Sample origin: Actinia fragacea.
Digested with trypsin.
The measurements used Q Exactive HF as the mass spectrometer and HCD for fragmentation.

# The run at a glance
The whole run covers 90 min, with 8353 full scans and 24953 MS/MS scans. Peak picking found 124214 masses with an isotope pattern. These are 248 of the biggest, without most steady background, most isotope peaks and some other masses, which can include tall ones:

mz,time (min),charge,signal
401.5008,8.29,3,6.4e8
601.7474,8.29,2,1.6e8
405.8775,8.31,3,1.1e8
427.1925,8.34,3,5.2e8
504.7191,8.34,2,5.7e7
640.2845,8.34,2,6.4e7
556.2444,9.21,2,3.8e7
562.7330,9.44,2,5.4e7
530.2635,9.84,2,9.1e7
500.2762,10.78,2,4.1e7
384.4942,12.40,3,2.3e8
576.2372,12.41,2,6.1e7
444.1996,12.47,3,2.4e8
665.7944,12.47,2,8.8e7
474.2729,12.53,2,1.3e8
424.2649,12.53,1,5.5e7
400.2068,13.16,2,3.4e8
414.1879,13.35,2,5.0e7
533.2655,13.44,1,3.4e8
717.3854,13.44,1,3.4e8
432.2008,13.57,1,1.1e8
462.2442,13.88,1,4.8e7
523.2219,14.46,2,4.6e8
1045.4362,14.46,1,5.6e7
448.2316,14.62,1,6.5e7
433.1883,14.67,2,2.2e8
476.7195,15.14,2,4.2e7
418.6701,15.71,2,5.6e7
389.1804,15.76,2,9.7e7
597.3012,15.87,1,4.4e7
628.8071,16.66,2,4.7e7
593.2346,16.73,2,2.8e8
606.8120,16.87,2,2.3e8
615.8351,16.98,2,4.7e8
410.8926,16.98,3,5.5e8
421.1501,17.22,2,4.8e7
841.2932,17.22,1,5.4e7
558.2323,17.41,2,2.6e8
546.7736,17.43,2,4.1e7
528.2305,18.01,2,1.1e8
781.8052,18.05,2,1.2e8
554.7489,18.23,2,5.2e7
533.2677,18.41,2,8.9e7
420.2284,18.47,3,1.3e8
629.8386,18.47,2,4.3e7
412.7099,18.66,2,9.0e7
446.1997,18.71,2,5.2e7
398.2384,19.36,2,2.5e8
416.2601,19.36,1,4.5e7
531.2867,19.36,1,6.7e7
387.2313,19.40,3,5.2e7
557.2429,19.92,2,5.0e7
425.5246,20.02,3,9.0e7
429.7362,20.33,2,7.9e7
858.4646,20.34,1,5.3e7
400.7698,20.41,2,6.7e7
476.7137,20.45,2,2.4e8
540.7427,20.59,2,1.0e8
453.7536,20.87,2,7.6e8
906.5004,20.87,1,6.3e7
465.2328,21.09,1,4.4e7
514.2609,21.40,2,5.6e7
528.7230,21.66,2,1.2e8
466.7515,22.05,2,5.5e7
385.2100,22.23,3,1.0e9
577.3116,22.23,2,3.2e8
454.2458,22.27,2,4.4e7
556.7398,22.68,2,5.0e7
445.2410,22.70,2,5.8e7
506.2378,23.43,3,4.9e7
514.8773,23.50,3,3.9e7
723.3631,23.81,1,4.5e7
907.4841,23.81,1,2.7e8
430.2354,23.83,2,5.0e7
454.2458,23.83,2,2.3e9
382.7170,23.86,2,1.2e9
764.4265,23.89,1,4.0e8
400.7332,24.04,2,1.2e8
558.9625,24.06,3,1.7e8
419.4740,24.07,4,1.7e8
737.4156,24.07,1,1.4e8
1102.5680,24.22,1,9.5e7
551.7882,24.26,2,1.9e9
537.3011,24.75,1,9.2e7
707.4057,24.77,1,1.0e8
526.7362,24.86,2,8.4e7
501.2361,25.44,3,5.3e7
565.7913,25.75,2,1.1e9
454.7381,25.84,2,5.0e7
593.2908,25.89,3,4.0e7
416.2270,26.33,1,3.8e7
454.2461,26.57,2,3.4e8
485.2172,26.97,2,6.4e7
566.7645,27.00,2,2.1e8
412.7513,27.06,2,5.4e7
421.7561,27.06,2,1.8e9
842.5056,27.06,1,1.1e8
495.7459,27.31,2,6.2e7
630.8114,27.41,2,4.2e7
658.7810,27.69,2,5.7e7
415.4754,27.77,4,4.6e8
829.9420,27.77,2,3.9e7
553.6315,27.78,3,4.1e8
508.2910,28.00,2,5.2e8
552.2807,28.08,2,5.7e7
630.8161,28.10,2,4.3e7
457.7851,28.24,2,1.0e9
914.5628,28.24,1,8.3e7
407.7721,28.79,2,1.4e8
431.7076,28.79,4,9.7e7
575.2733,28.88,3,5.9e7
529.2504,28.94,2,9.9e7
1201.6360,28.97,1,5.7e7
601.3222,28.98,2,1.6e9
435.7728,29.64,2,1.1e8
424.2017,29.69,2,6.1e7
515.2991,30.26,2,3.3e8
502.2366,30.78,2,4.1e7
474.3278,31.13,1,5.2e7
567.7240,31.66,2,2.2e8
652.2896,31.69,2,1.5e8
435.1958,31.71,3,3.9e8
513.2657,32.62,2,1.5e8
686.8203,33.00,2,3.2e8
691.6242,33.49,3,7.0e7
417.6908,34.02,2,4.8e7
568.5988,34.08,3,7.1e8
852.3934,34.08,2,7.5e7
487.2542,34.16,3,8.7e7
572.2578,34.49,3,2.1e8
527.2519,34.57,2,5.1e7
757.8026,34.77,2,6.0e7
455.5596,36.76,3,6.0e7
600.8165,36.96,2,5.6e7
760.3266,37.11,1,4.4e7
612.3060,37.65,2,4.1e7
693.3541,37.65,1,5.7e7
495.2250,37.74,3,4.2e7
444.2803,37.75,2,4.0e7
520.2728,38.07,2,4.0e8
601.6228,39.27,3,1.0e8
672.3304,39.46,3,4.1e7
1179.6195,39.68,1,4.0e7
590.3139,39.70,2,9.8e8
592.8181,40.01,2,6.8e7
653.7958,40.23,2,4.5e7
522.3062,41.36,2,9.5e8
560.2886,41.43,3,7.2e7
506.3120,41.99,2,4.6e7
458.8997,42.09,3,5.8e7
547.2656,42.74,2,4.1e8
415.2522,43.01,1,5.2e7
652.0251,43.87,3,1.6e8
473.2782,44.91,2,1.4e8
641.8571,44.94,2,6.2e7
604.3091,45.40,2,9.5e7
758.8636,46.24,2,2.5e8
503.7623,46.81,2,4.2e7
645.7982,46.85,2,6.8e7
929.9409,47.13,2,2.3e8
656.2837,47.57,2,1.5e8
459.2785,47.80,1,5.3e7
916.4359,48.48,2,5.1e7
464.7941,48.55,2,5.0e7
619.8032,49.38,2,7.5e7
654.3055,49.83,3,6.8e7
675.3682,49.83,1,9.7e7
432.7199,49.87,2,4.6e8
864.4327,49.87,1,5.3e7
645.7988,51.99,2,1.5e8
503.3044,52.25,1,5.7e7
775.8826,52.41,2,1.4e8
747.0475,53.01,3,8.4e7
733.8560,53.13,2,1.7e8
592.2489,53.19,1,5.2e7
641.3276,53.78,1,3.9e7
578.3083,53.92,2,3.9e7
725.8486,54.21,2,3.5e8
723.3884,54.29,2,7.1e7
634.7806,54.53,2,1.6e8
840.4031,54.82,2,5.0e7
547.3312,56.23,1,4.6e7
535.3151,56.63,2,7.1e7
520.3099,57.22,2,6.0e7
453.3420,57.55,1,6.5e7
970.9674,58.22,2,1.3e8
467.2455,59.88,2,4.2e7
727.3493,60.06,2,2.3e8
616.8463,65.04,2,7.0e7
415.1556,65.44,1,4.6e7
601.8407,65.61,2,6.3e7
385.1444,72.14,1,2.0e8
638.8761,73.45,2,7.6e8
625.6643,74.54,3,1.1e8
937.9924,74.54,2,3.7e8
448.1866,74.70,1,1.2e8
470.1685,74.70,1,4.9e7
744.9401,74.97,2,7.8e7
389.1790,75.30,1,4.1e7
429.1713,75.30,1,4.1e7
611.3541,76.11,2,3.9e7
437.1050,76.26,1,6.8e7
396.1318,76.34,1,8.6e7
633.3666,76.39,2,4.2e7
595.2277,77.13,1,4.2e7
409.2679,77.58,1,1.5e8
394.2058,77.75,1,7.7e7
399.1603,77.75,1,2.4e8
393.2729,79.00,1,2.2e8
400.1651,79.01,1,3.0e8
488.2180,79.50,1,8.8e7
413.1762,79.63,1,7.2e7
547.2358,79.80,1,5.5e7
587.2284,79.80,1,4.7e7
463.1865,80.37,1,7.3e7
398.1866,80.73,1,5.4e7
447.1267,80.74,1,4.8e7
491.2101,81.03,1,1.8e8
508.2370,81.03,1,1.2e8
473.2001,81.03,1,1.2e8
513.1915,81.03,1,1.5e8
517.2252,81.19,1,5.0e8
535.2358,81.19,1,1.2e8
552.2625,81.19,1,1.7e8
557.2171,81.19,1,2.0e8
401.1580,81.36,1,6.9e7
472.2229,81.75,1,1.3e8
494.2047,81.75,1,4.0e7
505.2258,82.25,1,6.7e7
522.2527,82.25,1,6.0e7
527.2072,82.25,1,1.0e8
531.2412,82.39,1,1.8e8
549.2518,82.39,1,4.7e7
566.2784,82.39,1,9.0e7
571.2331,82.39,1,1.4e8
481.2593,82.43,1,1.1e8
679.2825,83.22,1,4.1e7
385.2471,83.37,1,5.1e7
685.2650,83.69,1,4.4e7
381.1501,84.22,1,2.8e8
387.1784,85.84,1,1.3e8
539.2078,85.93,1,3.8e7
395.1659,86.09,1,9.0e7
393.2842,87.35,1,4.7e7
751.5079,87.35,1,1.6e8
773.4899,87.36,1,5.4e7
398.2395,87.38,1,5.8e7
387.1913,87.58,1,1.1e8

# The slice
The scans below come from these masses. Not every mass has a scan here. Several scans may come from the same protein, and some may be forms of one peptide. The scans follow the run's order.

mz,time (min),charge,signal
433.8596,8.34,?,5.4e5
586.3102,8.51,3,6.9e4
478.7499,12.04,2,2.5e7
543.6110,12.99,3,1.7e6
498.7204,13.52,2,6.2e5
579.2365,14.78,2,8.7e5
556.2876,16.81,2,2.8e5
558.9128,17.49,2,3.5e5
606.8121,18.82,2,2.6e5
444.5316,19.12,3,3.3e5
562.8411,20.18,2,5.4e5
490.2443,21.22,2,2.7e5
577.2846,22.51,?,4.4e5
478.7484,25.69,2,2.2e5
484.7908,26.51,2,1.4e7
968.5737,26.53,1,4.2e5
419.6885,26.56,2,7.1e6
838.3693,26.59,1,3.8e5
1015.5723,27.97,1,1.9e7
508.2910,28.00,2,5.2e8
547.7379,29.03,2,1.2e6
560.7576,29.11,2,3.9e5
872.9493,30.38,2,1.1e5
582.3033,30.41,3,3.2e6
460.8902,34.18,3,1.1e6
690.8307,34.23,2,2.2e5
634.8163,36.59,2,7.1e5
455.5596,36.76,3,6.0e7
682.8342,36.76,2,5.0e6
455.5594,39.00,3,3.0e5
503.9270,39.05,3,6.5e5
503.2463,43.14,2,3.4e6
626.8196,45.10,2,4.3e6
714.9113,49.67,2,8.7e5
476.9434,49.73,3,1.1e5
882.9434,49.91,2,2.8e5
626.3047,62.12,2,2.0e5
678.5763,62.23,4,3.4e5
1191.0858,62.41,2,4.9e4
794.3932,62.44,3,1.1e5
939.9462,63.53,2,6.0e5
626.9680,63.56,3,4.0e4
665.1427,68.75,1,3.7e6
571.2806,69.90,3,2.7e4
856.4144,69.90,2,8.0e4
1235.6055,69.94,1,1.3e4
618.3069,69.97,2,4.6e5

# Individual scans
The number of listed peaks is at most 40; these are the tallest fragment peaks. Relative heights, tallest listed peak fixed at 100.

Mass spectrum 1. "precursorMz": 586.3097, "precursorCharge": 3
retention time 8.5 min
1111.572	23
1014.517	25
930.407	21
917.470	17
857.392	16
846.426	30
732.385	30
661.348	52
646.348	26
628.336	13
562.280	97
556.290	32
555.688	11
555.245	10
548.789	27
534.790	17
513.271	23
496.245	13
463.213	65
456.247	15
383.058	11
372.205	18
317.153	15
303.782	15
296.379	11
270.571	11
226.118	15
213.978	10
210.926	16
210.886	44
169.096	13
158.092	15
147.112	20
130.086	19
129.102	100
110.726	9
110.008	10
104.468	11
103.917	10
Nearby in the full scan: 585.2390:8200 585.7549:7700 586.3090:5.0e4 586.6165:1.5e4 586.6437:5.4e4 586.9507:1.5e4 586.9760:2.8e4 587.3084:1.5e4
Identified fragments:
129.10 → y1-18
130.09 → y1-17
147.11 → y1
169.10 → PA internal
372.21 → b7^2+
456.25 → b9^2+
463.21 → y5
513.27 → b10^2+
548.79 → b11^2+
556.29 → y12^2+
562.28 → y6
628.34 → b6-18
646.35 → b6
661.35 → y7
732.39 → y8
846.43 → y9
917.47 → y10
1014.52 → y11
1111.57 → y12
Shortlist:
1. KSSGK(cam)TPPANAVVGGSDK - 60%
2. K(cam)SSGKTPPANAVVGGSDK - 10%
Same sequence; the site is what is uncertain.

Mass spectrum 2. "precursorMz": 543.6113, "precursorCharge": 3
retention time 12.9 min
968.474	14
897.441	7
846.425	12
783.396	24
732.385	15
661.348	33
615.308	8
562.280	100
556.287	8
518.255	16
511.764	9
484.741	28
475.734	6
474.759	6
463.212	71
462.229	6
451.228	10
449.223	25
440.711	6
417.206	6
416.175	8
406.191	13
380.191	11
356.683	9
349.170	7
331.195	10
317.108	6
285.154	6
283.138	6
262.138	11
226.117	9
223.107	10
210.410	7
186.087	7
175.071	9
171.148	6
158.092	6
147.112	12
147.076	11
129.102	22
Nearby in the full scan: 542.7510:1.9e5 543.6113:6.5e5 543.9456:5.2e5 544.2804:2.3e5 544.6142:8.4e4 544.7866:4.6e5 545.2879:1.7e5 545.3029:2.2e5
Identified fragments:
129.10 → y1-18
147.08 → a2
147.11 → y1
158.09 → AN-28 internal
175.07 → b2
186.09 → AN internal
223.11 → y5-18^2+
262.14 → y2
283.14 → PAN internal
285.15 → NAV internal
317.11 → GGSD internal
349.17 → y3
356.68 → b7^2+
380.19 → PPAN internal
406.19 → y4
417.21 → b4
440.71 → b9-17^2+
449.22 → b9^2+
451.23 → PPANA internal
463.21 → y5
475.73 → b10-18^2+
484.74 → b10^2+
518.26 → b5
556.29 → y12^2+
562.28 → y6
615.31 → b6
661.35 → y7
732.39 → y8
783.40 → b8
846.43 → y9
897.44 → b9
968.47 → b10
Shortlist:
1. SSGK(cam)TPPANAVVGGSDK - 70%

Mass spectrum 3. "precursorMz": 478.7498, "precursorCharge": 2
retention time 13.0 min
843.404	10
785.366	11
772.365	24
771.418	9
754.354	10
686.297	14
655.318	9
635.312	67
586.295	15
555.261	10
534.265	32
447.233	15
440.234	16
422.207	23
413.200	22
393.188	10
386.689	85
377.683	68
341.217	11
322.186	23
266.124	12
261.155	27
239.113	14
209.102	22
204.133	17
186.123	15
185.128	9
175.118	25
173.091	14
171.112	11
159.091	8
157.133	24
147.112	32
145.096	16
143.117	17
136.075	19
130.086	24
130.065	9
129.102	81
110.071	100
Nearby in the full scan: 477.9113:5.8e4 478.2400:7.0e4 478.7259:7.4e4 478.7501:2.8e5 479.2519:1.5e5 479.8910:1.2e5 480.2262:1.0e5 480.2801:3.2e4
Identified fragments:
110.07 → immonium H
129.10 → y1-18
130.09 → y1-17
147.11 → y1
157.13 → a2
159.09 → immonium W
185.13 → b2
186.12 → y2-18
204.13 → y2
209.10 → AH internal
239.11 → HT internal
261.16 → y3
322.19 → b3
377.68 → y7-18^2+
386.69 → y7^2+
413.20 → y8-18^2+
422.21 → y8^2+
447.23 → y4
534.27 → y5
635.31 → y6
754.35 → y7-18
772.37 → y7
843.40 → y8
Shortlist:
1. LAHTSWGGK - 99%

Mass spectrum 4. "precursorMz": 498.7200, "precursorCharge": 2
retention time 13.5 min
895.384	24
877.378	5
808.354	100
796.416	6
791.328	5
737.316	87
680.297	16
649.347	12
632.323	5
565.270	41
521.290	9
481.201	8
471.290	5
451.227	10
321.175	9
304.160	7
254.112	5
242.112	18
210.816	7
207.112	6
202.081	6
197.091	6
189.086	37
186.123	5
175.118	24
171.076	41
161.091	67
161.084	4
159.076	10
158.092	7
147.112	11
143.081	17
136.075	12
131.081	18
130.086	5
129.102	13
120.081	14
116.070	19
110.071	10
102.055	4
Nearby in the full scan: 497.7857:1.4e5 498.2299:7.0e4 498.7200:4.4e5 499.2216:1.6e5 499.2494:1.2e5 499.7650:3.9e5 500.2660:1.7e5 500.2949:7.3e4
Identified fragments:
102.06 → immonium E
120.08 → immonium F
131.08 → SA-28 internal
158.09 → y1-17
159.08 → SA internal
161.09 → a2
171.08 → b2-18
175.12 → y1
189.09 → b2
242.11 → b3-18
304.16 → y2
451.23 → y3
565.27 → y4
680.30 → y5
737.32 → y6
791.33 → y7-17
808.35 → y7
877.38 → y8-18
895.38 → y8
Shortlist:
1. TSAGDNFER - 99%
Probably co-isolated: GGSFQTVSSK, 2+, precursor 499.25. Ions: y1 147.11, b3 202.08, y3 321.18, y5 521.29, y6 649.35, y7 796.42

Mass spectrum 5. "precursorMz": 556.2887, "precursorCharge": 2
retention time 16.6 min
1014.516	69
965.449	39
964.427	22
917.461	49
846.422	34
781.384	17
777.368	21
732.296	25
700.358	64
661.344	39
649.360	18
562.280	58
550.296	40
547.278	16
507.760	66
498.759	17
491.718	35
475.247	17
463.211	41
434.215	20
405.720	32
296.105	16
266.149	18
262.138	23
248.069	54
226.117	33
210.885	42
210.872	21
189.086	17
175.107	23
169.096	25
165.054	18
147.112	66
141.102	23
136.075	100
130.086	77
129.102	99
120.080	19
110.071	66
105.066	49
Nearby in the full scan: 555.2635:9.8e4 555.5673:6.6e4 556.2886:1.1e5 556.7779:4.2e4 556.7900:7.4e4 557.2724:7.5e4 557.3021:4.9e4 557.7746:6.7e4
Identified fragments:
129.10 → y1-18
130.09 → y1-17
141.10 → PA-28 internal
147.11 → y1
169.10 → PA internal
262.14 → y2
266.15 → b3
463.21 → y5
498.76 → y11-18^2+
507.76 → y11^2+
547.28 → p-18^2+
550.30 → b6
562.28 → y6
649.36 → b7
661.34 → y7
846.42 → y9
917.46 → y10
965.45 → b11
1014.52 → y11
Shortlist:
1. PPANAVVGGSDK - 99%

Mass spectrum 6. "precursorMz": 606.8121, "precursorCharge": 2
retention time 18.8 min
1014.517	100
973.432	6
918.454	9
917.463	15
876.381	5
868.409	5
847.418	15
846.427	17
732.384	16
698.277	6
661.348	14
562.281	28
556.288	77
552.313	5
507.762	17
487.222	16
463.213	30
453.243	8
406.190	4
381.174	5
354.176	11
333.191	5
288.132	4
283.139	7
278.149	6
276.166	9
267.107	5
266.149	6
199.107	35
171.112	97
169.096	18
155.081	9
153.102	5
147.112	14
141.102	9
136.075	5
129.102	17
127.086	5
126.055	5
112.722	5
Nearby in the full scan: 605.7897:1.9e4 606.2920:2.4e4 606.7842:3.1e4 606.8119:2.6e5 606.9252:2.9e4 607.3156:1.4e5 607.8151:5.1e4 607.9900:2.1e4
Relative to scan 5, this peptide measures about 101.05 Da heavier. The peaks in common include that scan's y1, y5, y6, y7, y9, y10, y11 and y11^2+.
Identified fragments:
129.10 → y1-18
141.10 → PA-28 internal
147.11 → y1
169.10 → PA internal
171.11 → a2
199.11 → b2
266.15 → PPA internal
278.15 → b3-18
283.14 → PAN internal
354.18 → PANA internal
406.19 → y4
453.24 → PANAV internal
463.21 → y5
507.76 → y11^2+
552.31 → PANAVV internal
556.29 → y12^2+
562.28 → y6
661.35 → y7
732.38 → y8
846.43 → y9
917.46 → y10
1014.52 → y11
Shortlist:
1. TPPANAVVGGSDK - 99%

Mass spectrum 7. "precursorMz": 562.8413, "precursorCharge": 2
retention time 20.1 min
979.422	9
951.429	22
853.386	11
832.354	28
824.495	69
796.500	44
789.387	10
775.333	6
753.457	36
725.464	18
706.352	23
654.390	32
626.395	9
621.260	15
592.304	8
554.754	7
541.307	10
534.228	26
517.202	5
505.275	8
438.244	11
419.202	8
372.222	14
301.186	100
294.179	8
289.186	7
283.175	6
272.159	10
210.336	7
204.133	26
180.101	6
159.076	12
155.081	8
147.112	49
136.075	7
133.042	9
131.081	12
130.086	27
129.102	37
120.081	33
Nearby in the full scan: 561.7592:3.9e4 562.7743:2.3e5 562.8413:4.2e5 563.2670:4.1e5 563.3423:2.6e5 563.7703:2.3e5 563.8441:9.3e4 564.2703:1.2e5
Identified fragments:
129.10 → y1-18
130.09 → y1-17
147.11 → y1
155.08 → PG internal
204.13 → y2
283.18 → y3-18
301.19 → y3
372.22 → y4
541.31 → b5
626.40 → a6
654.39 → b6
725.46 → a7
753.46 → b7
796.50 → a8
824.50 → b8
Shortlist:
1. RIAEAIVAPGK - 99%
Probably co-isolated: SALM(ox)GC(cam)SIAAK, 2+, precursor 562.77. Ions: b2 159.08, b3 272.16, y3 289.19, y7 706.35, y8 853.39

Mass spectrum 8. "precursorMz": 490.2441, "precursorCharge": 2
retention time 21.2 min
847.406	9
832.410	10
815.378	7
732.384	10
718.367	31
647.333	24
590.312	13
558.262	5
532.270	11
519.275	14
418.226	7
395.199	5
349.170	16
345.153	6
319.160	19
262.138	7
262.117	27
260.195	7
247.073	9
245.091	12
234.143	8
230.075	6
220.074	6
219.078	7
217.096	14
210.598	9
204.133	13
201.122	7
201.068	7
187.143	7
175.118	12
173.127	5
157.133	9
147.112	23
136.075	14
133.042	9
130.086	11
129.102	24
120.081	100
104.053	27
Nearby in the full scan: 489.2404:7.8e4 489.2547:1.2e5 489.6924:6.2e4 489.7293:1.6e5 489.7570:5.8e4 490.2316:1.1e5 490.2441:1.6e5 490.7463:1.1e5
Identified fragments:
120.08 → immonium F
129.10 → y1-18
130.09 → y1-17
147.11 → y1
173.13 → LS-28 internal
201.12 → LS internal
245.09 → b2-17
262.12 → b2
262.14 → y2
349.17 → y3
519.28 → y5
590.31 → y6
647.33 → y7
718.37 → y8
832.41 → y9
Shortlist:
1. FNAGAGLSDK - 99%

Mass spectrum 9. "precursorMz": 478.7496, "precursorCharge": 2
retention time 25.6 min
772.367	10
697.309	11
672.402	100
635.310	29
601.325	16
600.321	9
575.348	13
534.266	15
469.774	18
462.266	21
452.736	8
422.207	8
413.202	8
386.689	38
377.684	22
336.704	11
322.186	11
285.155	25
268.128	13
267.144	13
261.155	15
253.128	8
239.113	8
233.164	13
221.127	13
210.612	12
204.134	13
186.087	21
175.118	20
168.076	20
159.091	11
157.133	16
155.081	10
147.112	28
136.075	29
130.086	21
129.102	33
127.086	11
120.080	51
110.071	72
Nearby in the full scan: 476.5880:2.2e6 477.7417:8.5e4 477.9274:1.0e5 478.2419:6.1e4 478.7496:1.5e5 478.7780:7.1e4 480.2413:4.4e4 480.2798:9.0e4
Same precursor as scan 3, but 13 min later. The peaks in common include that scan's y1, y2, y3, y5, y6, y7, y7^2+ and y8^2+.
Identified fragments:
110.07 → immonium H
129.10 → y1-18
130.09 → y1-17
147.11 → y1
157.13 → a2
159.09 → immonium W
204.13 → y2
261.16 → y3
322.19 → b3
377.68 → y7-18^2+
386.69 → y7^2+
413.20 → y8-18^2+
422.21 → y8^2+
534.27 → y5
635.31 → y6
772.37 → y7
Shortlist:
1. LAHTSWGGK - 99%
Probably co-isolated: QGVPLTSVR, 2+, precursor 478.78. Ions: y1 175.12, b2 186.09, b3 285.16, y4 462.27, y5 575.35, y6 672.40

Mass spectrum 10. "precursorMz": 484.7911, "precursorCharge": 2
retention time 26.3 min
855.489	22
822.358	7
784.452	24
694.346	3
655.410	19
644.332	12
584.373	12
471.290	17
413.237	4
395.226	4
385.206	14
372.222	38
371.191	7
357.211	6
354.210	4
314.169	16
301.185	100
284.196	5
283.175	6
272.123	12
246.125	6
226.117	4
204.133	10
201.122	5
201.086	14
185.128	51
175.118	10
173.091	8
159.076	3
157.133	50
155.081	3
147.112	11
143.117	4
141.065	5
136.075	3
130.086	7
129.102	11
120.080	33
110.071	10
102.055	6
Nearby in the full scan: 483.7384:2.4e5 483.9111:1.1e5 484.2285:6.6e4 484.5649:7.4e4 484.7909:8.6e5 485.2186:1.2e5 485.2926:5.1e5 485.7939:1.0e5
Against scan 7, this peptide measures about 156.10 Da lighter. The peaks in common include that scan's y1, y2, y3 and y4. Moved by the same mass: scan 7's b5 to 385.21 (b4 here).
Identified fragments:
102.06 → immonium E
129.10 → y1-18
130.09 → y1-17
147.11 → y1
155.08 → PG internal
157.13 → a2
173.09 → AE-28 internal
185.13 → b2
201.09 → AE internal
204.13 → y2
226.12 → APG internal
272.12 → AEA internal
283.18 → y3-18
284.20 → AIV internal
301.19 → y3
314.17 → b3
354.21 → y4-18
357.21 → a4
372.22 → y4
385.21 → b4
413.24 → EAIV internal
471.29 → y5
584.37 → y6
655.41 → y7
784.45 → y8
855.49 → y9
Shortlist:
1. IAEAIVAPGK - 99%

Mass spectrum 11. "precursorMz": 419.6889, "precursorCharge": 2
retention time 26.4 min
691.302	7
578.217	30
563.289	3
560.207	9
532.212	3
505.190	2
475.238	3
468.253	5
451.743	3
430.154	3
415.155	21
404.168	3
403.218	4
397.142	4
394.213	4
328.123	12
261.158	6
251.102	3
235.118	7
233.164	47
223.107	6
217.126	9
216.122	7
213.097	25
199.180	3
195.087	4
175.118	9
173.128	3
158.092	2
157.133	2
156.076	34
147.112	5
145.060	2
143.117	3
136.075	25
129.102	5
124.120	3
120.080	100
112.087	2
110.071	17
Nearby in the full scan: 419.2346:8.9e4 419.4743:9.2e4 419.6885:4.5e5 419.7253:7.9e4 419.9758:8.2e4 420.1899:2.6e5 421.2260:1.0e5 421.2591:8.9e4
Identified fragments:
110.07 → immonium H
120.08 → immonium F
136.08 → immonium Y
156.08 → y1
195.09 → y2-18
213.10 → y2
223.11 → YS-28 internal
233.16 → a2
251.10 → YS internal
261.16 → b2
328.12 → y3
397.14 → y4-18
415.16 → y4
560.21 → y5-18
578.22 → y5
691.30 → y6
Shortlist:
1. FLYSDGH - 99%

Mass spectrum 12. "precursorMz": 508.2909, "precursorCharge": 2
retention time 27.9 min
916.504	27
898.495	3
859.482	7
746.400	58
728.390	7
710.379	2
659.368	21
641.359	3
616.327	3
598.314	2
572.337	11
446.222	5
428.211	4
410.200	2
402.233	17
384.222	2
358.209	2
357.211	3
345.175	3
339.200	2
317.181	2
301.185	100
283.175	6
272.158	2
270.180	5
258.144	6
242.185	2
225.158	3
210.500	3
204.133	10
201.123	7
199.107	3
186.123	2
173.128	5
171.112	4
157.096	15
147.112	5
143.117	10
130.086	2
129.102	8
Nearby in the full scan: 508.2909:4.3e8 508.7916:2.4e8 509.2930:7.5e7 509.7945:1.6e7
Identified fragments:
129.10 → a2
130.09 → y1-17
143.12 → GI-28 internal
147.11 → y1
157.10 → b2
171.11 → GI internal
173.13 → IS-28 internal
186.12 → y2-18
199.11 → TP internal
201.12 → IS internal
204.13 → y2
242.19 → a3
258.14 → GIS internal
270.18 → b3
272.16 → GLT internal
283.18 → y3-18
301.19 → y3
339.20 → b4-18
345.18 → GISS internal
357.21 → b4
384.22 → y4-18
402.23 → y4
572.34 → y6
641.36 → y7-18
659.37 → y7
728.39 → y8-18
746.40 → y8
859.48 → y9
898.50 → y10-18
916.50 → y10
Shortlist:
1. VGISSGLTPGK - 99%

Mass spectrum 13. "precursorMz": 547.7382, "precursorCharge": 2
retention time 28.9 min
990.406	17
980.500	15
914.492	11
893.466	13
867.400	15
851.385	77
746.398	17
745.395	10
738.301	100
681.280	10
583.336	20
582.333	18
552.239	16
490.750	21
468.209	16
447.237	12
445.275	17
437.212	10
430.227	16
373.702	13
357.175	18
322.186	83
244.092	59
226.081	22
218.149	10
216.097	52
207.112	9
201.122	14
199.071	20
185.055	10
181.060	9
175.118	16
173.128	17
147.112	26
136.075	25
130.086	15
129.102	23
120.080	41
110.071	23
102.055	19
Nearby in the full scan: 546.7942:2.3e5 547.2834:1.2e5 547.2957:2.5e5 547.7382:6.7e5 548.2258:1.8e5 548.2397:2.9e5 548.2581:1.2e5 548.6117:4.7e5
Identified fragments:
102.06 → immonium E
120.08 → immonium F
175.12 → y1
216.10 → a2
226.08 → b2-18
244.09 → b2
322.19 → y2
357.18 → b3
437.21 → y3
552.24 → y4
681.28 → y5
738.30 → y6
851.39 → y7
Shortlist:
1. NELGEDDFR - 99%

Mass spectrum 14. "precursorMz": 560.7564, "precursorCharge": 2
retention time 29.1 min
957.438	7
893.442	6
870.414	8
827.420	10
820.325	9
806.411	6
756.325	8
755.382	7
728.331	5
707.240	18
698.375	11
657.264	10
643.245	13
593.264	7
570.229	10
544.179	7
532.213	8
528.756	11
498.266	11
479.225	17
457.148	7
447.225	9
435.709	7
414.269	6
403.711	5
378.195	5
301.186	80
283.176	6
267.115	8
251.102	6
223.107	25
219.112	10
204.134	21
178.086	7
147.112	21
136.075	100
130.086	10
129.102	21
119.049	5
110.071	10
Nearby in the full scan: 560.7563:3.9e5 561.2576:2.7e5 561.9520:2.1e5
Identified fragments:
110.07 → immonium H
129.10 → y1-18
130.09 → y1-17
136.08 → immonium Y
147.11 → y1
204.13 → y2
223.11 → a2
251.10 → b2
283.18 → y3-18
301.19 → y3
378.20 → y7^2+
403.71 → y8-64^2+
414.27 → y4
435.71 → y8^2+
447.23 → y9-64^2+
457.15 → DGHM(ox) internal
479.23 → y9^2+
528.76 → p-64^2+
643.25 → b6-64
707.24 → b6
755.38 → y7
756.33 → b7-64
806.41 → y8-64
820.33 → b7
870.41 → y8
893.44 → y9-64
957.44 → y9
Shortlist:
1. YSDGHM(ox)IPGK - 85%
2. YSDGH(ox)MIPGK - 15%
Same sequence; the site is what is uncertain.

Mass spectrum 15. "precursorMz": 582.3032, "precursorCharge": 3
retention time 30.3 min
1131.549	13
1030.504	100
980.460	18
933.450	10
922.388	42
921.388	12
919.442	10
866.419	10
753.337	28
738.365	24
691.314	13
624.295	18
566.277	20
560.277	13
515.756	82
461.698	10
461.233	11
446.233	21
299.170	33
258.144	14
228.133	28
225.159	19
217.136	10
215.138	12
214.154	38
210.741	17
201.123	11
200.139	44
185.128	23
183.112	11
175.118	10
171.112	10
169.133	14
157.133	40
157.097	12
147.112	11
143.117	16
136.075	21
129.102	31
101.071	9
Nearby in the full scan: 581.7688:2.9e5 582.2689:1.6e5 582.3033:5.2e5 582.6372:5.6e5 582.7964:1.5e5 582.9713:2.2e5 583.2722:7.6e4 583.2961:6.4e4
Relative to scan 12, this peptide measures about 729.32 Da heavier. Shared peaks include that scan's b2. Shifted by that mass: scan 12's y2 to 933.45 (y8 here), y3 to 1030.50 (y9 here), y4 to 1131.55 (y10 here).
Identified fragments:
129.10 → a2
157.10 → b2
175.12 → y1
258.14 → GIS internal
446.23 → y4
515.76 → y9^2+
560.28 → y5
566.28 → y10^2+
691.31 → y6
738.37 → y14^2+
933.45 → y8
1030.50 → y9
1131.55 → y10
Shortlist:
1. VGISSGLTPGK(cam)MNPSSR - 75%

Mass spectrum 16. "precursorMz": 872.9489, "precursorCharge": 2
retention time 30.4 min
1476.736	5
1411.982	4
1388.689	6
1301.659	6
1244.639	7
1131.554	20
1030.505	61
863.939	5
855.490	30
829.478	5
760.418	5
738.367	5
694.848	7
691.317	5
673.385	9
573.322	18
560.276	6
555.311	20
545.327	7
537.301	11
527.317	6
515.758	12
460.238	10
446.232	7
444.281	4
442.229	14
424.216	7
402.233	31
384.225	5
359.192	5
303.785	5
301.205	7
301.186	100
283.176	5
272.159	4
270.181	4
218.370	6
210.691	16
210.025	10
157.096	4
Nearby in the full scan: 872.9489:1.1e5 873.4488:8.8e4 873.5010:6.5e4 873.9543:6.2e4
Relative to scan 12, this peptide measures about 729.32 Da heavier. Recurring here: scan 12's b2 and b3. Shifted by that mass: that scan's y3 to 1030.51 (y9 here), y4 to 1131.55 (y10 here), y6 to 1301.66 (y12 here), y7 to 1388.69 (y13 here).
Identified fragments:
157.10 → b2
270.18 → b3
272.16 → GLT internal
359.19 → SGLT internal
446.23 → y4
515.76 → y9^2+
560.28 → y5
691.32 → y6
694.85 → y13^2+
738.37 → y14^2+
863.94 → p-18^2+
1030.51 → y9
1131.55 → y10
1244.64 → y11
1301.66 → y12
1388.69 → y13
Shortlist:
1. VGISSGLTPGK(cam)MNPSSR - 70%

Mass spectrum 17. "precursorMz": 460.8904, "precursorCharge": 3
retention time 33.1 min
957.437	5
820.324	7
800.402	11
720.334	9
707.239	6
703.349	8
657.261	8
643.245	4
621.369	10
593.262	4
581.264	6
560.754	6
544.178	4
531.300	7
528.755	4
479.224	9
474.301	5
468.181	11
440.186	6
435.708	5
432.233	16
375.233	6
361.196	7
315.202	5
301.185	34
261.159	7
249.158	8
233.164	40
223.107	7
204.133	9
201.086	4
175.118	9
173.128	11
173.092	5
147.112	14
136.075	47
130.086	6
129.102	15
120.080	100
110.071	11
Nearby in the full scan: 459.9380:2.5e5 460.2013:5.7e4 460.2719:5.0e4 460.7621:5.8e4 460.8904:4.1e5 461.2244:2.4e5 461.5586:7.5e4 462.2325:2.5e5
Relative to scan 14, this peptide measures about 260.15 Da heavier. Recurring here: that scan's y1, y2, y3, y8^2+, y9 and y9^2+.
Identified fragments:
110.07 → immonium H
120.08 → immonium F
129.10 → y1-18
130.09 → y1-17
136.08 → immonium Y
147.11 → y1
204.13 → y2
233.16 → a2
261.16 → b2
301.19 → y3
435.71 → y8^2+
479.22 → y9^2+
528.76 → y10-64^2+
560.75 → y10^2+
957.44 → y9
Shortlist:
1. FLYSDGHM(ox)IPGK - 99%

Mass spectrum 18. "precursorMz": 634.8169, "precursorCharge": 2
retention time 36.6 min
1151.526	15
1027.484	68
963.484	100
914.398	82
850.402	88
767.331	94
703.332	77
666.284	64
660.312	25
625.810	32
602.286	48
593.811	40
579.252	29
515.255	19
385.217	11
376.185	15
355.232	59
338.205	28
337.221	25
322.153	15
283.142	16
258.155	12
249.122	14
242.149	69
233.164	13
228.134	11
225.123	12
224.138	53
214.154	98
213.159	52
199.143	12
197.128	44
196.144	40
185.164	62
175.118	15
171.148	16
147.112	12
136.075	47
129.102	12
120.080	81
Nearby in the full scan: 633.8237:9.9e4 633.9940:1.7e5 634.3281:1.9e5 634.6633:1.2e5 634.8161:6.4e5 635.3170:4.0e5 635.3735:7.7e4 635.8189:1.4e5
Identified fragments:
120.08 → immonium F
175.12 → y1
214.15 → a2
224.14 → b2-18
225.12 → b2-17
242.15 → b2
249.12 → FT internal
258.16 → y2-64
322.15 → y2
337.22 → b3-18
338.21 → b3-17
355.23 → b3
515.26 → y5-64
579.25 → y5
602.29 → y6-64
625.81 → p-18^2+
666.28 → y6
703.33 → y7-64
767.33 → y7
850.40 → y8-64
914.40 → y8
963.48 → y9-64
1027.48 → y9
Shortlist:
1. QLLFTSGAEM(ox)R - 99%

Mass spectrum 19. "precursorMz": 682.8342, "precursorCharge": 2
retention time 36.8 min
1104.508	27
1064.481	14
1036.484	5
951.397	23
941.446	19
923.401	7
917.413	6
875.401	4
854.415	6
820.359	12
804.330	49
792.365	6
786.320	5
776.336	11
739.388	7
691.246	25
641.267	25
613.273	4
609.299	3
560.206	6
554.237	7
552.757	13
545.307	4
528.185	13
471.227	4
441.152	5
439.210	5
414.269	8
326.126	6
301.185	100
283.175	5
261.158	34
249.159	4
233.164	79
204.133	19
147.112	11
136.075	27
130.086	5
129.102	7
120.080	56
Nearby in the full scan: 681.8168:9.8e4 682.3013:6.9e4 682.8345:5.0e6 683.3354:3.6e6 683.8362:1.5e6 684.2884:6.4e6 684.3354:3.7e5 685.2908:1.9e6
Against scan 17, the neutral mass is about 16.00 Da lighter. The peaks in common include scan 17's b2, y1, y2 and y3. Moved by the same mass, divided by the ion's charge: that scan's y9 to 941.45, y9^2+ to 471.23, y10^2+ to 552.76.
Identified fragments:
120.08 → immonium F
129.10 → y1-18
130.09 → y1-17
136.08 → immonium Y
147.11 → y1
204.13 → y2
233.16 → a2
261.16 → b2
283.18 → y3-18
301.19 → y3
326.13 → GHM internal
414.27 → y4
439.21 → GHMI internal
441.15 → DGHM internal
471.23 → y9^2+
545.31 → y5
552.76 → y10^2+
609.30 → y11^2+
739.39 → y7
792.37 → a7
820.36 → b7
854.42 → y8
923.40 → a8
941.45 → y9
951.40 → b8
1036.48 → a9
1064.48 → b9
1104.51 → y10
Shortlist:
1. FLYSDGHMIPGK - 99%

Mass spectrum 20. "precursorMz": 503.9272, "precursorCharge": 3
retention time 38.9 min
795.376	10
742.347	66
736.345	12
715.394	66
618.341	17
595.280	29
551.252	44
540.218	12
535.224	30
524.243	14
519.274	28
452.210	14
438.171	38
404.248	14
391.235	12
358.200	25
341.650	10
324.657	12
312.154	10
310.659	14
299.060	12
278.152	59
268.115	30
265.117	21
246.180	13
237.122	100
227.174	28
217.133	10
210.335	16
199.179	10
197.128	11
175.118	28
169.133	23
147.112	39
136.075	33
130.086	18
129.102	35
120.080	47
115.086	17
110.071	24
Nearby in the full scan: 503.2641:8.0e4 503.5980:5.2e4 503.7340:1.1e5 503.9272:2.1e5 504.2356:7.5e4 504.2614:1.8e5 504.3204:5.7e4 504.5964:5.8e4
Identified fragments:
110.07 → immonium H
120.08 → immonium F
129.10 → y1-18
130.09 → y1-17
147.11 → y1
246.18 → y2
312.15 → PVD internal
324.66 → b6^2+
358.20 → y7^2+
404.25 → y4
438.17 → b4
519.27 → y5
551.25 → b5
618.34 → y6
715.39 → y7
795.38 → b7
Shortlist:
1. ANHDIPFPVDGTVK - 99%

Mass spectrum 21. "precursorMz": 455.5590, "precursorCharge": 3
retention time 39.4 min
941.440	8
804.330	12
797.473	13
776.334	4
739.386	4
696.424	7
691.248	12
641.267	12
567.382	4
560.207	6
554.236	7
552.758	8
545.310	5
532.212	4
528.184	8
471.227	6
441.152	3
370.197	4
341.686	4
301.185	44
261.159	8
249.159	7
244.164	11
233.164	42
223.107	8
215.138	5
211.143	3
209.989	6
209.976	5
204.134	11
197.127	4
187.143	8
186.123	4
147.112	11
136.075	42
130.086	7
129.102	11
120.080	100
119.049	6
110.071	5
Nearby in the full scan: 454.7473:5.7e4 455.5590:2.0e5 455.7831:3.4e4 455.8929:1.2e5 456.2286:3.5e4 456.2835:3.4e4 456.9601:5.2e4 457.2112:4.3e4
Same neutral mass as scan 19, at another charge, but 3 min later. Recurring here: scan 19's y1, y2, y3, y5, y7, y9, y9^2+ and y10^2+.
Identified fragments:
110.07 → immonium H
120.08 → immonium F
129.10 → y1-18
130.09 → y1-17
136.08 → immonium Y
147.11 → y1
186.12 → y2-18
204.13 → y2
211.14 → IP internal
233.16 → a2
261.16 → b2
301.19 → y3
341.69 → y6^2+
370.20 → y7^2+
441.15 → DGHM internal
471.23 → y9^2+
545.31 → y5
552.76 → y10^2+
739.39 → y7
941.44 → y9
Shortlist:
1. FLYSDGHMIPGK - 99%

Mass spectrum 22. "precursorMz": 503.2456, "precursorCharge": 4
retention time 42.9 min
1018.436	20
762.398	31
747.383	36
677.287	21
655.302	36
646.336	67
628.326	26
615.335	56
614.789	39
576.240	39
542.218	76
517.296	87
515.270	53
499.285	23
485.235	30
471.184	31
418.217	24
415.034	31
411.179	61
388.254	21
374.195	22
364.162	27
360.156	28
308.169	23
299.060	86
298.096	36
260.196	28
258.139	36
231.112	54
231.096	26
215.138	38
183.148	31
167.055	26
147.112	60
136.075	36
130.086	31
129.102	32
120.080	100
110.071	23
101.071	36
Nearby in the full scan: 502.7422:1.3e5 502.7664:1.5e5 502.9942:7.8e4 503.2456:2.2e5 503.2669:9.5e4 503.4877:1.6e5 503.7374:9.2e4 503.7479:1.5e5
Identified fragments:
110.07 → immonium H
136.08 → immonium Y
258.14 → y4^2+
418.22 → y3
515.27 → y4
655.30 → b5-18
Shortlist:
1. EHYRSSYEILTNPGWR at M+2 - 40%

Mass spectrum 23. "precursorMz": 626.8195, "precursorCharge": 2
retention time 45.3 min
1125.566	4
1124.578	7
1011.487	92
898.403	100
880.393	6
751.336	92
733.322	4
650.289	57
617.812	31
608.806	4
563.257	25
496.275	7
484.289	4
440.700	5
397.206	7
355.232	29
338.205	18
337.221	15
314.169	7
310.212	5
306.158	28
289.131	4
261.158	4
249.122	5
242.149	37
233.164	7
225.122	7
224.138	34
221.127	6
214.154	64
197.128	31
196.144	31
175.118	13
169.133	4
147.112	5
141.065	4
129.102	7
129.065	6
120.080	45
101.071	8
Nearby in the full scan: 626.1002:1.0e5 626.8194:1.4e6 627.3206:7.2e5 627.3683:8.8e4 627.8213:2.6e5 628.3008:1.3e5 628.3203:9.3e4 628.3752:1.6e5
Relative to scan 18, this peptide measures about 15.99 Da lighter. Shared peaks include that scan's b2, b3 and y1. Moved by the same mass: scan 18's y2 to 306.16, y5 to 563.26, y6 to 650.29, y7 to 751.34, y8 to 898.40.
Identified fragments:
101.07 → a1
120.08 → immonium F
129.07 → GA internal
175.12 → y1
214.15 → a2
221.13 → FT-28 internal
224.14 → b2-18
225.12 → b2-17
233.16 → LF-28 internal
242.15 → b2
249.12 → FT internal
261.16 → LF internal
289.13 → y2-17
306.16 → y2
337.22 → b3-18
338.21 → b3-17
355.23 → b3
440.70 → y8-18^2+
484.29 → b4-18
563.26 → y5
617.81 → p-18^2+
650.29 → y6
733.32 → y7-18
751.34 → y7
880.39 → y8-18
898.40 → y8
1011.49 → y9
1124.58 → y10
Shortlist:
1. QLLFTSGAEMR - 99%

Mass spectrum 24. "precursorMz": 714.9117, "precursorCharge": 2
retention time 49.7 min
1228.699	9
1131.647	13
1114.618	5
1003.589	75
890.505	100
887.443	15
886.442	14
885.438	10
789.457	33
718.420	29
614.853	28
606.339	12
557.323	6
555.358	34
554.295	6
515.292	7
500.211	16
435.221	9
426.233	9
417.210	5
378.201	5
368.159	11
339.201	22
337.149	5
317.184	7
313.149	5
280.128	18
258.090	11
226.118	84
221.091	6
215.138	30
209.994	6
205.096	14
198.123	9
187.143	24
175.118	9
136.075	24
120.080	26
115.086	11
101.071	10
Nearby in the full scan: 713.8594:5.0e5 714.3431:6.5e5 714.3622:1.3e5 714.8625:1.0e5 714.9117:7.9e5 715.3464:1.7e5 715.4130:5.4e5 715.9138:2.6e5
Identified fragments:
101.07 → immonium Q
136.08 → immonium Y
175.12 → y1
187.14 → IT-28 internal
198.12 → PQ-28 internal
215.14 → IT internal
226.12 → PQ internal
313.15 → SPQ internal
339.20 → PQI internal
426.23 → b4
555.36 → y5
557.32 → y10-18^2+
606.34 → y11-17^2+
614.85 → y11^2+
718.42 → y6
789.46 → y7
890.51 → y8
1003.59 → y9
1114.62 → y10-17
1131.65 → y10
1228.70 → y11
Shortlist:
1. ISPQITAYPAVIR - 99%

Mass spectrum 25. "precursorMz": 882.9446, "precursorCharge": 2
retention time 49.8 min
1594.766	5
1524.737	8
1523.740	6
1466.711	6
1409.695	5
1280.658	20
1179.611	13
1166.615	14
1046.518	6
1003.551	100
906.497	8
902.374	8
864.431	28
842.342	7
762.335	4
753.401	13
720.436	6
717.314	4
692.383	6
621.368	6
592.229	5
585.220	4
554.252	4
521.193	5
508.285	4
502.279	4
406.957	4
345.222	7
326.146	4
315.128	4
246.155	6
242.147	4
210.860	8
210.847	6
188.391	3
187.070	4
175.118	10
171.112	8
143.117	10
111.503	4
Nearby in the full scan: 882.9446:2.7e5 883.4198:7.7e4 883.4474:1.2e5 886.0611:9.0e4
Identified fragments:
143.12 → a2
171.11 → b2
175.12 → y1
187.07 → GE internal
242.15 → b3
246.16 → y2
315.13 → AGGE internal
345.22 → y3
502.28 → y9^2+
508.29 → y4
621.37 → y5
720.44 → y6
762.34 → b8
906.50 → y8
1003.55 → y9
1166.62 → y10
1280.66 → y11
1409.70 → y12
1466.71 → y13
1523.74 → y14
1524.74 → y14 13C
1594.77 → y15
Shortlist:
1. AVAGGENYPGEVLYVAR - 99%

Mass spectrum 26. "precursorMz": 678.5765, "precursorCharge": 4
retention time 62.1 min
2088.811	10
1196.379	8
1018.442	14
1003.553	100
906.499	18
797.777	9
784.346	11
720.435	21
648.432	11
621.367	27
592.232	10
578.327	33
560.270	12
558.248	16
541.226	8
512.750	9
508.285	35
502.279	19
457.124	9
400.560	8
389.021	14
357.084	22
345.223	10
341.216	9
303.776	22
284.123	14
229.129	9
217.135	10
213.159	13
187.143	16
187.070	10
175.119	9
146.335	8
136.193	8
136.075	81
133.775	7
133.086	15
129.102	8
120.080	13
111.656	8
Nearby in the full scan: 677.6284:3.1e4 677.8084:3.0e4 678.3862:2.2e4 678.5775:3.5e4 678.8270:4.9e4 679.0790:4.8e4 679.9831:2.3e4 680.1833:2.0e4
Relative to scan 25, the neutral mass is about 946.40 Da heavier. Recurring here: scan 25's y1, y3, y4, y5, y6, y8, y9 and y9^2+.
Identified fragments:
136.08 → immonium Y
175.12 → y1
187.07 → GE internal
213.16 → VL internal
229.13 → y2-17
284.12 → PGE internal
345.22 → y3
502.28 → y9^2+
508.29 → y4
541.23 → b6-17
558.25 → b6
560.27 → PEYAV internal
621.37 → y5
720.44 → y6
784.35 → b8
906.50 → y8
1003.55 → y9
1018.44 → b10
Shortlist:
1. ASN(deam)GQVPEYAVAGGENYPGEVLYVAR - 80%

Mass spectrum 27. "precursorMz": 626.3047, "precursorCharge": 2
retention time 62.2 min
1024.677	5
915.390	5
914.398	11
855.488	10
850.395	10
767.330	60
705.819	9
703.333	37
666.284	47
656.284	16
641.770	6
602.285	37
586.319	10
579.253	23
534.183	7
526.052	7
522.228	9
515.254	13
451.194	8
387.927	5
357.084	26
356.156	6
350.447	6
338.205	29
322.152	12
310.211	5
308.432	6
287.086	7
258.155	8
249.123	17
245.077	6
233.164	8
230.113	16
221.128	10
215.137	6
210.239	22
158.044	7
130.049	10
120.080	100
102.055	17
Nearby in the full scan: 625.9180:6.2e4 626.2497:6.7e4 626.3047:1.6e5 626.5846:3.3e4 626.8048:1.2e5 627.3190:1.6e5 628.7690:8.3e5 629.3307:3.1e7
Relative to scan 18, this peptide measures about 17.02 Da lighter. The peaks in common include scan 18's y2, y5, y6, y7 and y8. Shifted by that mass: scan 18's b3 to 338.21.
Identified fragments:
102.06 → immonium E
120.08 → immonium F
221.13 → FT-28 internal
249.12 → FT internal
258.16 → y2-64
310.21 → a3
322.15 → y2
338.21 → b3
451.19 → y3
515.25 → y5-64
522.23 → y4
579.25 → y5
586.32 → b5
602.29 → y6-64
666.28 → y6
703.33 → y7-64
767.33 → y7
850.40 → y8-64
914.40 → y8
Shortlist:
1. (pyro)-QLLFTSGAEM(ox)R - 99%

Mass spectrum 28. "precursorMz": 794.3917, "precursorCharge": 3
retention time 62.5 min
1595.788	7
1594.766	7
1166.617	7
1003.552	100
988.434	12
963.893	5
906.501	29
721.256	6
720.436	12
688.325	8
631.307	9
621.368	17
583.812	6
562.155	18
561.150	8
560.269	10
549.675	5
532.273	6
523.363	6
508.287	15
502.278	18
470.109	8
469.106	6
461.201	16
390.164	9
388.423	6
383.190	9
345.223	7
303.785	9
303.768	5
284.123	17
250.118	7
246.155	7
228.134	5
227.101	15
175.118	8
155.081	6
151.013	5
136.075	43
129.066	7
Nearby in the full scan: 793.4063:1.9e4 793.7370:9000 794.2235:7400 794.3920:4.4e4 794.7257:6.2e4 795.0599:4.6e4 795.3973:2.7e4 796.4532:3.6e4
Against scan 25, this peptide measures about 616.28 Da heavier. Shared peaks include scan 25's y4, y5, y6, y8, y9, y9^2+, y10 and y15.
Identified fragments:
129.07 → AG internal
136.08 → immonium Y
155.08 → PG internal
175.12 → y1
227.10 → PE internal
228.13 → b2
246.16 → y2
284.12 → PGE internal
345.22 → y3
383.19 → PGEV internal
390.16 → PEY internal
461.20 → PEYA internal
502.28 → y9^2+
508.29 → y4
560.27 → PEYAV internal
583.81 → y10^2+
621.37 → y5
631.31 → PEYAVA internal
688.33 → b6
720.44 → y6
906.50 → y8
1003.55 → y9
1166.62 → y10
1594.77 → y15
Shortlist:
1. QVPEYAVAGGENYPGEVLYVAR - 99%

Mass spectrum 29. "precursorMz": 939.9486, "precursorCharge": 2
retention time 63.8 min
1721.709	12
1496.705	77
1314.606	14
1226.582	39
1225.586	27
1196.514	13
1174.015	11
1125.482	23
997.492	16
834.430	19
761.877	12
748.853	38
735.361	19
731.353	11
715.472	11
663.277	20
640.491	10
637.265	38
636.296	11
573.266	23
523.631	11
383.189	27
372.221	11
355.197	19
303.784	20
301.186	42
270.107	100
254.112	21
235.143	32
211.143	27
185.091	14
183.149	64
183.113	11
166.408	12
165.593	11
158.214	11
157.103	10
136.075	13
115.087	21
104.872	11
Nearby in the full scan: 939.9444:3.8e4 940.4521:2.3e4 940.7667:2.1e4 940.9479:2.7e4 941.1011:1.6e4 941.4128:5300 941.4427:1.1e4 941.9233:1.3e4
Identified fragments:
136.08 → immonium Y
183.15 → PL-28 internal
185.09 → PS internal
211.14 → PL internal
270.11 → b3
301.19 → y3
355.20 → y4-17
372.22 → y4
383.19 → b4
636.30 → b7-18
663.28 → PSSPMY internal
735.36 → y7
748.85 → y14^2+
834.43 → y8
997.49 → y9
1225.59 → y11
1226.58 → y11 13C
1496.71 → y14
Shortlist:
1. GN(deam)PLPSSPMYVFTDAPGK - 90%

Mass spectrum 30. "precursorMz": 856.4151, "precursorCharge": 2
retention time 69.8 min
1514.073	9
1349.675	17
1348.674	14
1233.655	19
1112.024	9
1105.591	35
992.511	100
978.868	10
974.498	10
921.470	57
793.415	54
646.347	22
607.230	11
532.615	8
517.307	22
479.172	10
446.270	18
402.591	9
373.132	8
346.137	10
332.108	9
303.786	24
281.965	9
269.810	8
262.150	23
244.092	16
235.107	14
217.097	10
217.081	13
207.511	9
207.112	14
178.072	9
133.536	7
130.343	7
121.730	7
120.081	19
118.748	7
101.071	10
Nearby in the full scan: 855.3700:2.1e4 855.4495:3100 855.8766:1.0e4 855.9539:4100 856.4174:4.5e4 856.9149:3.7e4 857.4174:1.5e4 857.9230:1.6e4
Identified fragments:
101.07 → immonium Q
120.08 → immonium F
207.11 → a2
217.08 → SE internal
217.10 → b2-18
235.11 → b2
244.09 → DQ internal
262.15 → y2
332.11 → SED internal
346.14 → b3-18
373.13 → EDQ internal
446.27 → y4
479.17 → b4
517.31 → y5
607.23 → b5
646.35 → y6
793.42 → y7
921.47 → y8
974.50 → y9-18
992.51 → y9
1105.59 → y10
1233.66 → y11
1348.67 → y12
1349.68 → y12 13C
Shortlist:
1. FSEDQLAQFEAAISR - 99%

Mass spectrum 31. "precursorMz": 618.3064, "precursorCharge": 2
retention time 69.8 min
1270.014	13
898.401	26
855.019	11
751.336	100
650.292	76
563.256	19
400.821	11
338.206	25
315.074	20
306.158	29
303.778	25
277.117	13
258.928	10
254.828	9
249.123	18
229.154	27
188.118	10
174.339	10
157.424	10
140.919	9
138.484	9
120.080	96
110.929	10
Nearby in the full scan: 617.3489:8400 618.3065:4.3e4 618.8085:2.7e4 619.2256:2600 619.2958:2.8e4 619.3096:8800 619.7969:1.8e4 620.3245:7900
Against scan 27, the neutral mass is about 16.00 Da lighter. The peaks in common include that scan's b3. Shifted by that mass: that scan's y2 to 306.16, y5 to 563.26, y6 to 650.29, y7 to 751.34, y8 to 898.40.
Identified fragments:
120.08 → immonium F
249.12 → FT internal
306.16 → y2
338.21 → b3
563.26 → y5
650.29 → y6
751.34 → y7
898.40 → y8
Shortlist:
1. (pyro)-QLLFTSGAEMR - 99%

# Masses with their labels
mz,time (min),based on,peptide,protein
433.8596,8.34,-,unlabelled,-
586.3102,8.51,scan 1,KSSGK(cam)TPPANAVVGGSDK (uncertain),"Natterin-4-like (A0A6P8IY19), if the peptide is right"
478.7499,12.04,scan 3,LAHTSWGGK,Natterin-4-like (A0A6P8IY19)
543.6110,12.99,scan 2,SSGK(cam)TPPANAVVGGSDK (uncertain),"Natterin-4-like (A0A6P8IY19), if the peptide is right"
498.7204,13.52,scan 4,TSAGDNFER,Hemicentin-1-like (A0A6P8I0R0)
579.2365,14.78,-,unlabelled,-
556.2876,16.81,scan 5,PPANAVVGGSDK,Natterin-4-like (A0A6P8IY19)
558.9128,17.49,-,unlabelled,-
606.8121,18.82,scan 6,TPPANAVVGGSDK,Natterin-4-like (A0A6P8IY19)
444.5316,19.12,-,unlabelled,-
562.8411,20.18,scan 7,RIAEAIVAPGK,Fructose-bisphosphate aldolase (A0A6P8H7K2)
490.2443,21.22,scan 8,FNAGAGLSDK,Obg-like ATPase 1 (A0A6P8I3M8)
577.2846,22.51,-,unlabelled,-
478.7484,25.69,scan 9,LAHTSWGGK,Natterin-4-like (A0A6P8IY19)
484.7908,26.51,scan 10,IAEAIVAPGK,Fructose-bisphosphate aldolase (A0A6P8H7K2)
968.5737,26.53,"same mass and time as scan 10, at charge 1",IAEAIVAPGK,Fructose-bisphosphate aldolase (A0A6P8H7K2)
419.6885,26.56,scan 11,FLYSDGH,Natterin-4-like (A0A6P8IY19)
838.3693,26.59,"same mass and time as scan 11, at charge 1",FLYSDGH,Natterin-4-like (A0A6P8IY19)
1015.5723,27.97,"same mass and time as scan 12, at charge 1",VGISSGLTPGK,Natterin-4-like (A0A6P8IY19)
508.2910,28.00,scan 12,VGISSGLTPGK,Natterin-4-like (A0A6P8IY19)
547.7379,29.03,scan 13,NELGEDDFR,Hemicentin-1-like (A0A6P8I0R0)
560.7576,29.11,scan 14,YSDGHM(ox)IPGK (site uncertain),Natterin-4-like (A0A6P8IY19)
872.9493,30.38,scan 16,VGISSGLTPGK(cam)MNPSSR (uncertain),"Natterin-4-like (A0A6P8IY19), if the peptide is right"
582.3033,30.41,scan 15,VGISSGLTPGK(cam)MNPSSR (uncertain),"Natterin-4-like (A0A6P8IY19), if the peptide is right"
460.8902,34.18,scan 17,FLYSDGHM(ox)IPGK,Natterin-4-like (A0A6P8IY19)
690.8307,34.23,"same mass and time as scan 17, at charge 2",FLYSDGHM(ox)IPGK,Natterin-4-like (A0A6P8IY19)
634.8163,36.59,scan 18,QLLFTSGAEM(ox)R,Fructose-bisphosphate aldolase (A0A6P8H7K2)
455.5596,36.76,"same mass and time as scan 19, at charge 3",FLYSDGHMIPGK,Natterin-4-like (A0A6P8IY19)
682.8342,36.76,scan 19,FLYSDGHMIPGK,Natterin-4-like (A0A6P8IY19)
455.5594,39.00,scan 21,FLYSDGHMIPGK,Natterin-4-like (A0A6P8IY19)
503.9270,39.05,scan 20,ANHDIPFPVDGTVK,Hemicentin-1-like (A0A6P8I0R0)
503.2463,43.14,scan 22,EHYRSSYEILTNPGWR at M+2 (only a guess),"Natterin-4-like (A0A6P8IY19), if the peptide is right"
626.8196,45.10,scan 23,QLLFTSGAEMR,Fructose-bisphosphate aldolase (A0A6P8H7K2)
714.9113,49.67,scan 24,ISPQITAYPAVIR,Hemicentin-1-like (A0A6P8I0R0)
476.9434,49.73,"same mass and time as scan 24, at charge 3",ISPQITAYPAVIR,Hemicentin-1-like (A0A6P8I0R0)
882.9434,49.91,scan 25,AVAGGENYPGEVLYVAR,Natterin-4-like (A0A6P8IY19)
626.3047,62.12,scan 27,(pyro)-QLLFTSGAEM(ox)R,Fructose-bisphosphate aldolase (A0A6P8H7K2)
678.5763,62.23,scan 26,ASN(deam)GQVPEYAVAGGENYPGEVLYVAR (uncertain),"Natterin-4-like (A0A6P8IY19), if the peptide is right"
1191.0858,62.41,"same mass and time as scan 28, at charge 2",QVPEYAVAGGENYPGEVLYVAR,Natterin-4-like (A0A6P8IY19)
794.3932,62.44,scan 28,QVPEYAVAGGENYPGEVLYVAR,Natterin-4-like (A0A6P8IY19)
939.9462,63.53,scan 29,GN(deam)PLPSSPMYVFTDAPGK,Hemicentin-1-like (A0A6P8I0R0)
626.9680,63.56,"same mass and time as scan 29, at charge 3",GN(deam)PLPSSPMYVFTDAPGK,Hemicentin-1-like (A0A6P8I0R0)
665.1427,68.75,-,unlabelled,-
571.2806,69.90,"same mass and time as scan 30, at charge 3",FSEDQLAQFEAAISR,Hemicentin-1-like (A0A6P8I0R0)
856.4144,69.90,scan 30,FSEDQLAQFEAAISR,Hemicentin-1-like (A0A6P8I0R0)
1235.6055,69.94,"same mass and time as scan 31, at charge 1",(pyro)-QLLFTSGAEMR,Fructose-bisphosphate aldolase (A0A6P8H7K2)
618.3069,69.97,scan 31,(pyro)-QLLFTSGAEMR,Fructose-bisphosphate aldolase (A0A6P8H7K2)

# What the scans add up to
- Scans 3, 5, 6, 9, 11, 12, 14, 17, 19, 21, 25 and 28: 9 peptides of Natterin-4-like (LOC116306141, A0A6P8IY19, Actinia tenebrosa). These scans cover residues 36-68, 75-83, 111-123 and 132-143 of its 204 residues. Scans 1, 2, 15, 16, 22 and 26 may belong here too.
- Scans 4, 13, 20, 24, 29 and 30: 6 peptides of Hemicentin-1-like (LOC116297261, A0A6P8I0R0, Actinia tenebrosa). These scans cover residues 552-560, 622-636, 660-677, 775-788 and 943-964 of its 1064 residues.
- Scans 7, 10, 18, 23, 27 and 31: 3 peptides of Fructose-bisphosphate aldolase (LOC116288771, A0A6P8H7K2, Actinia tenebrosa). These scans cover residues 15-25 and 58-68 of its 359 residues.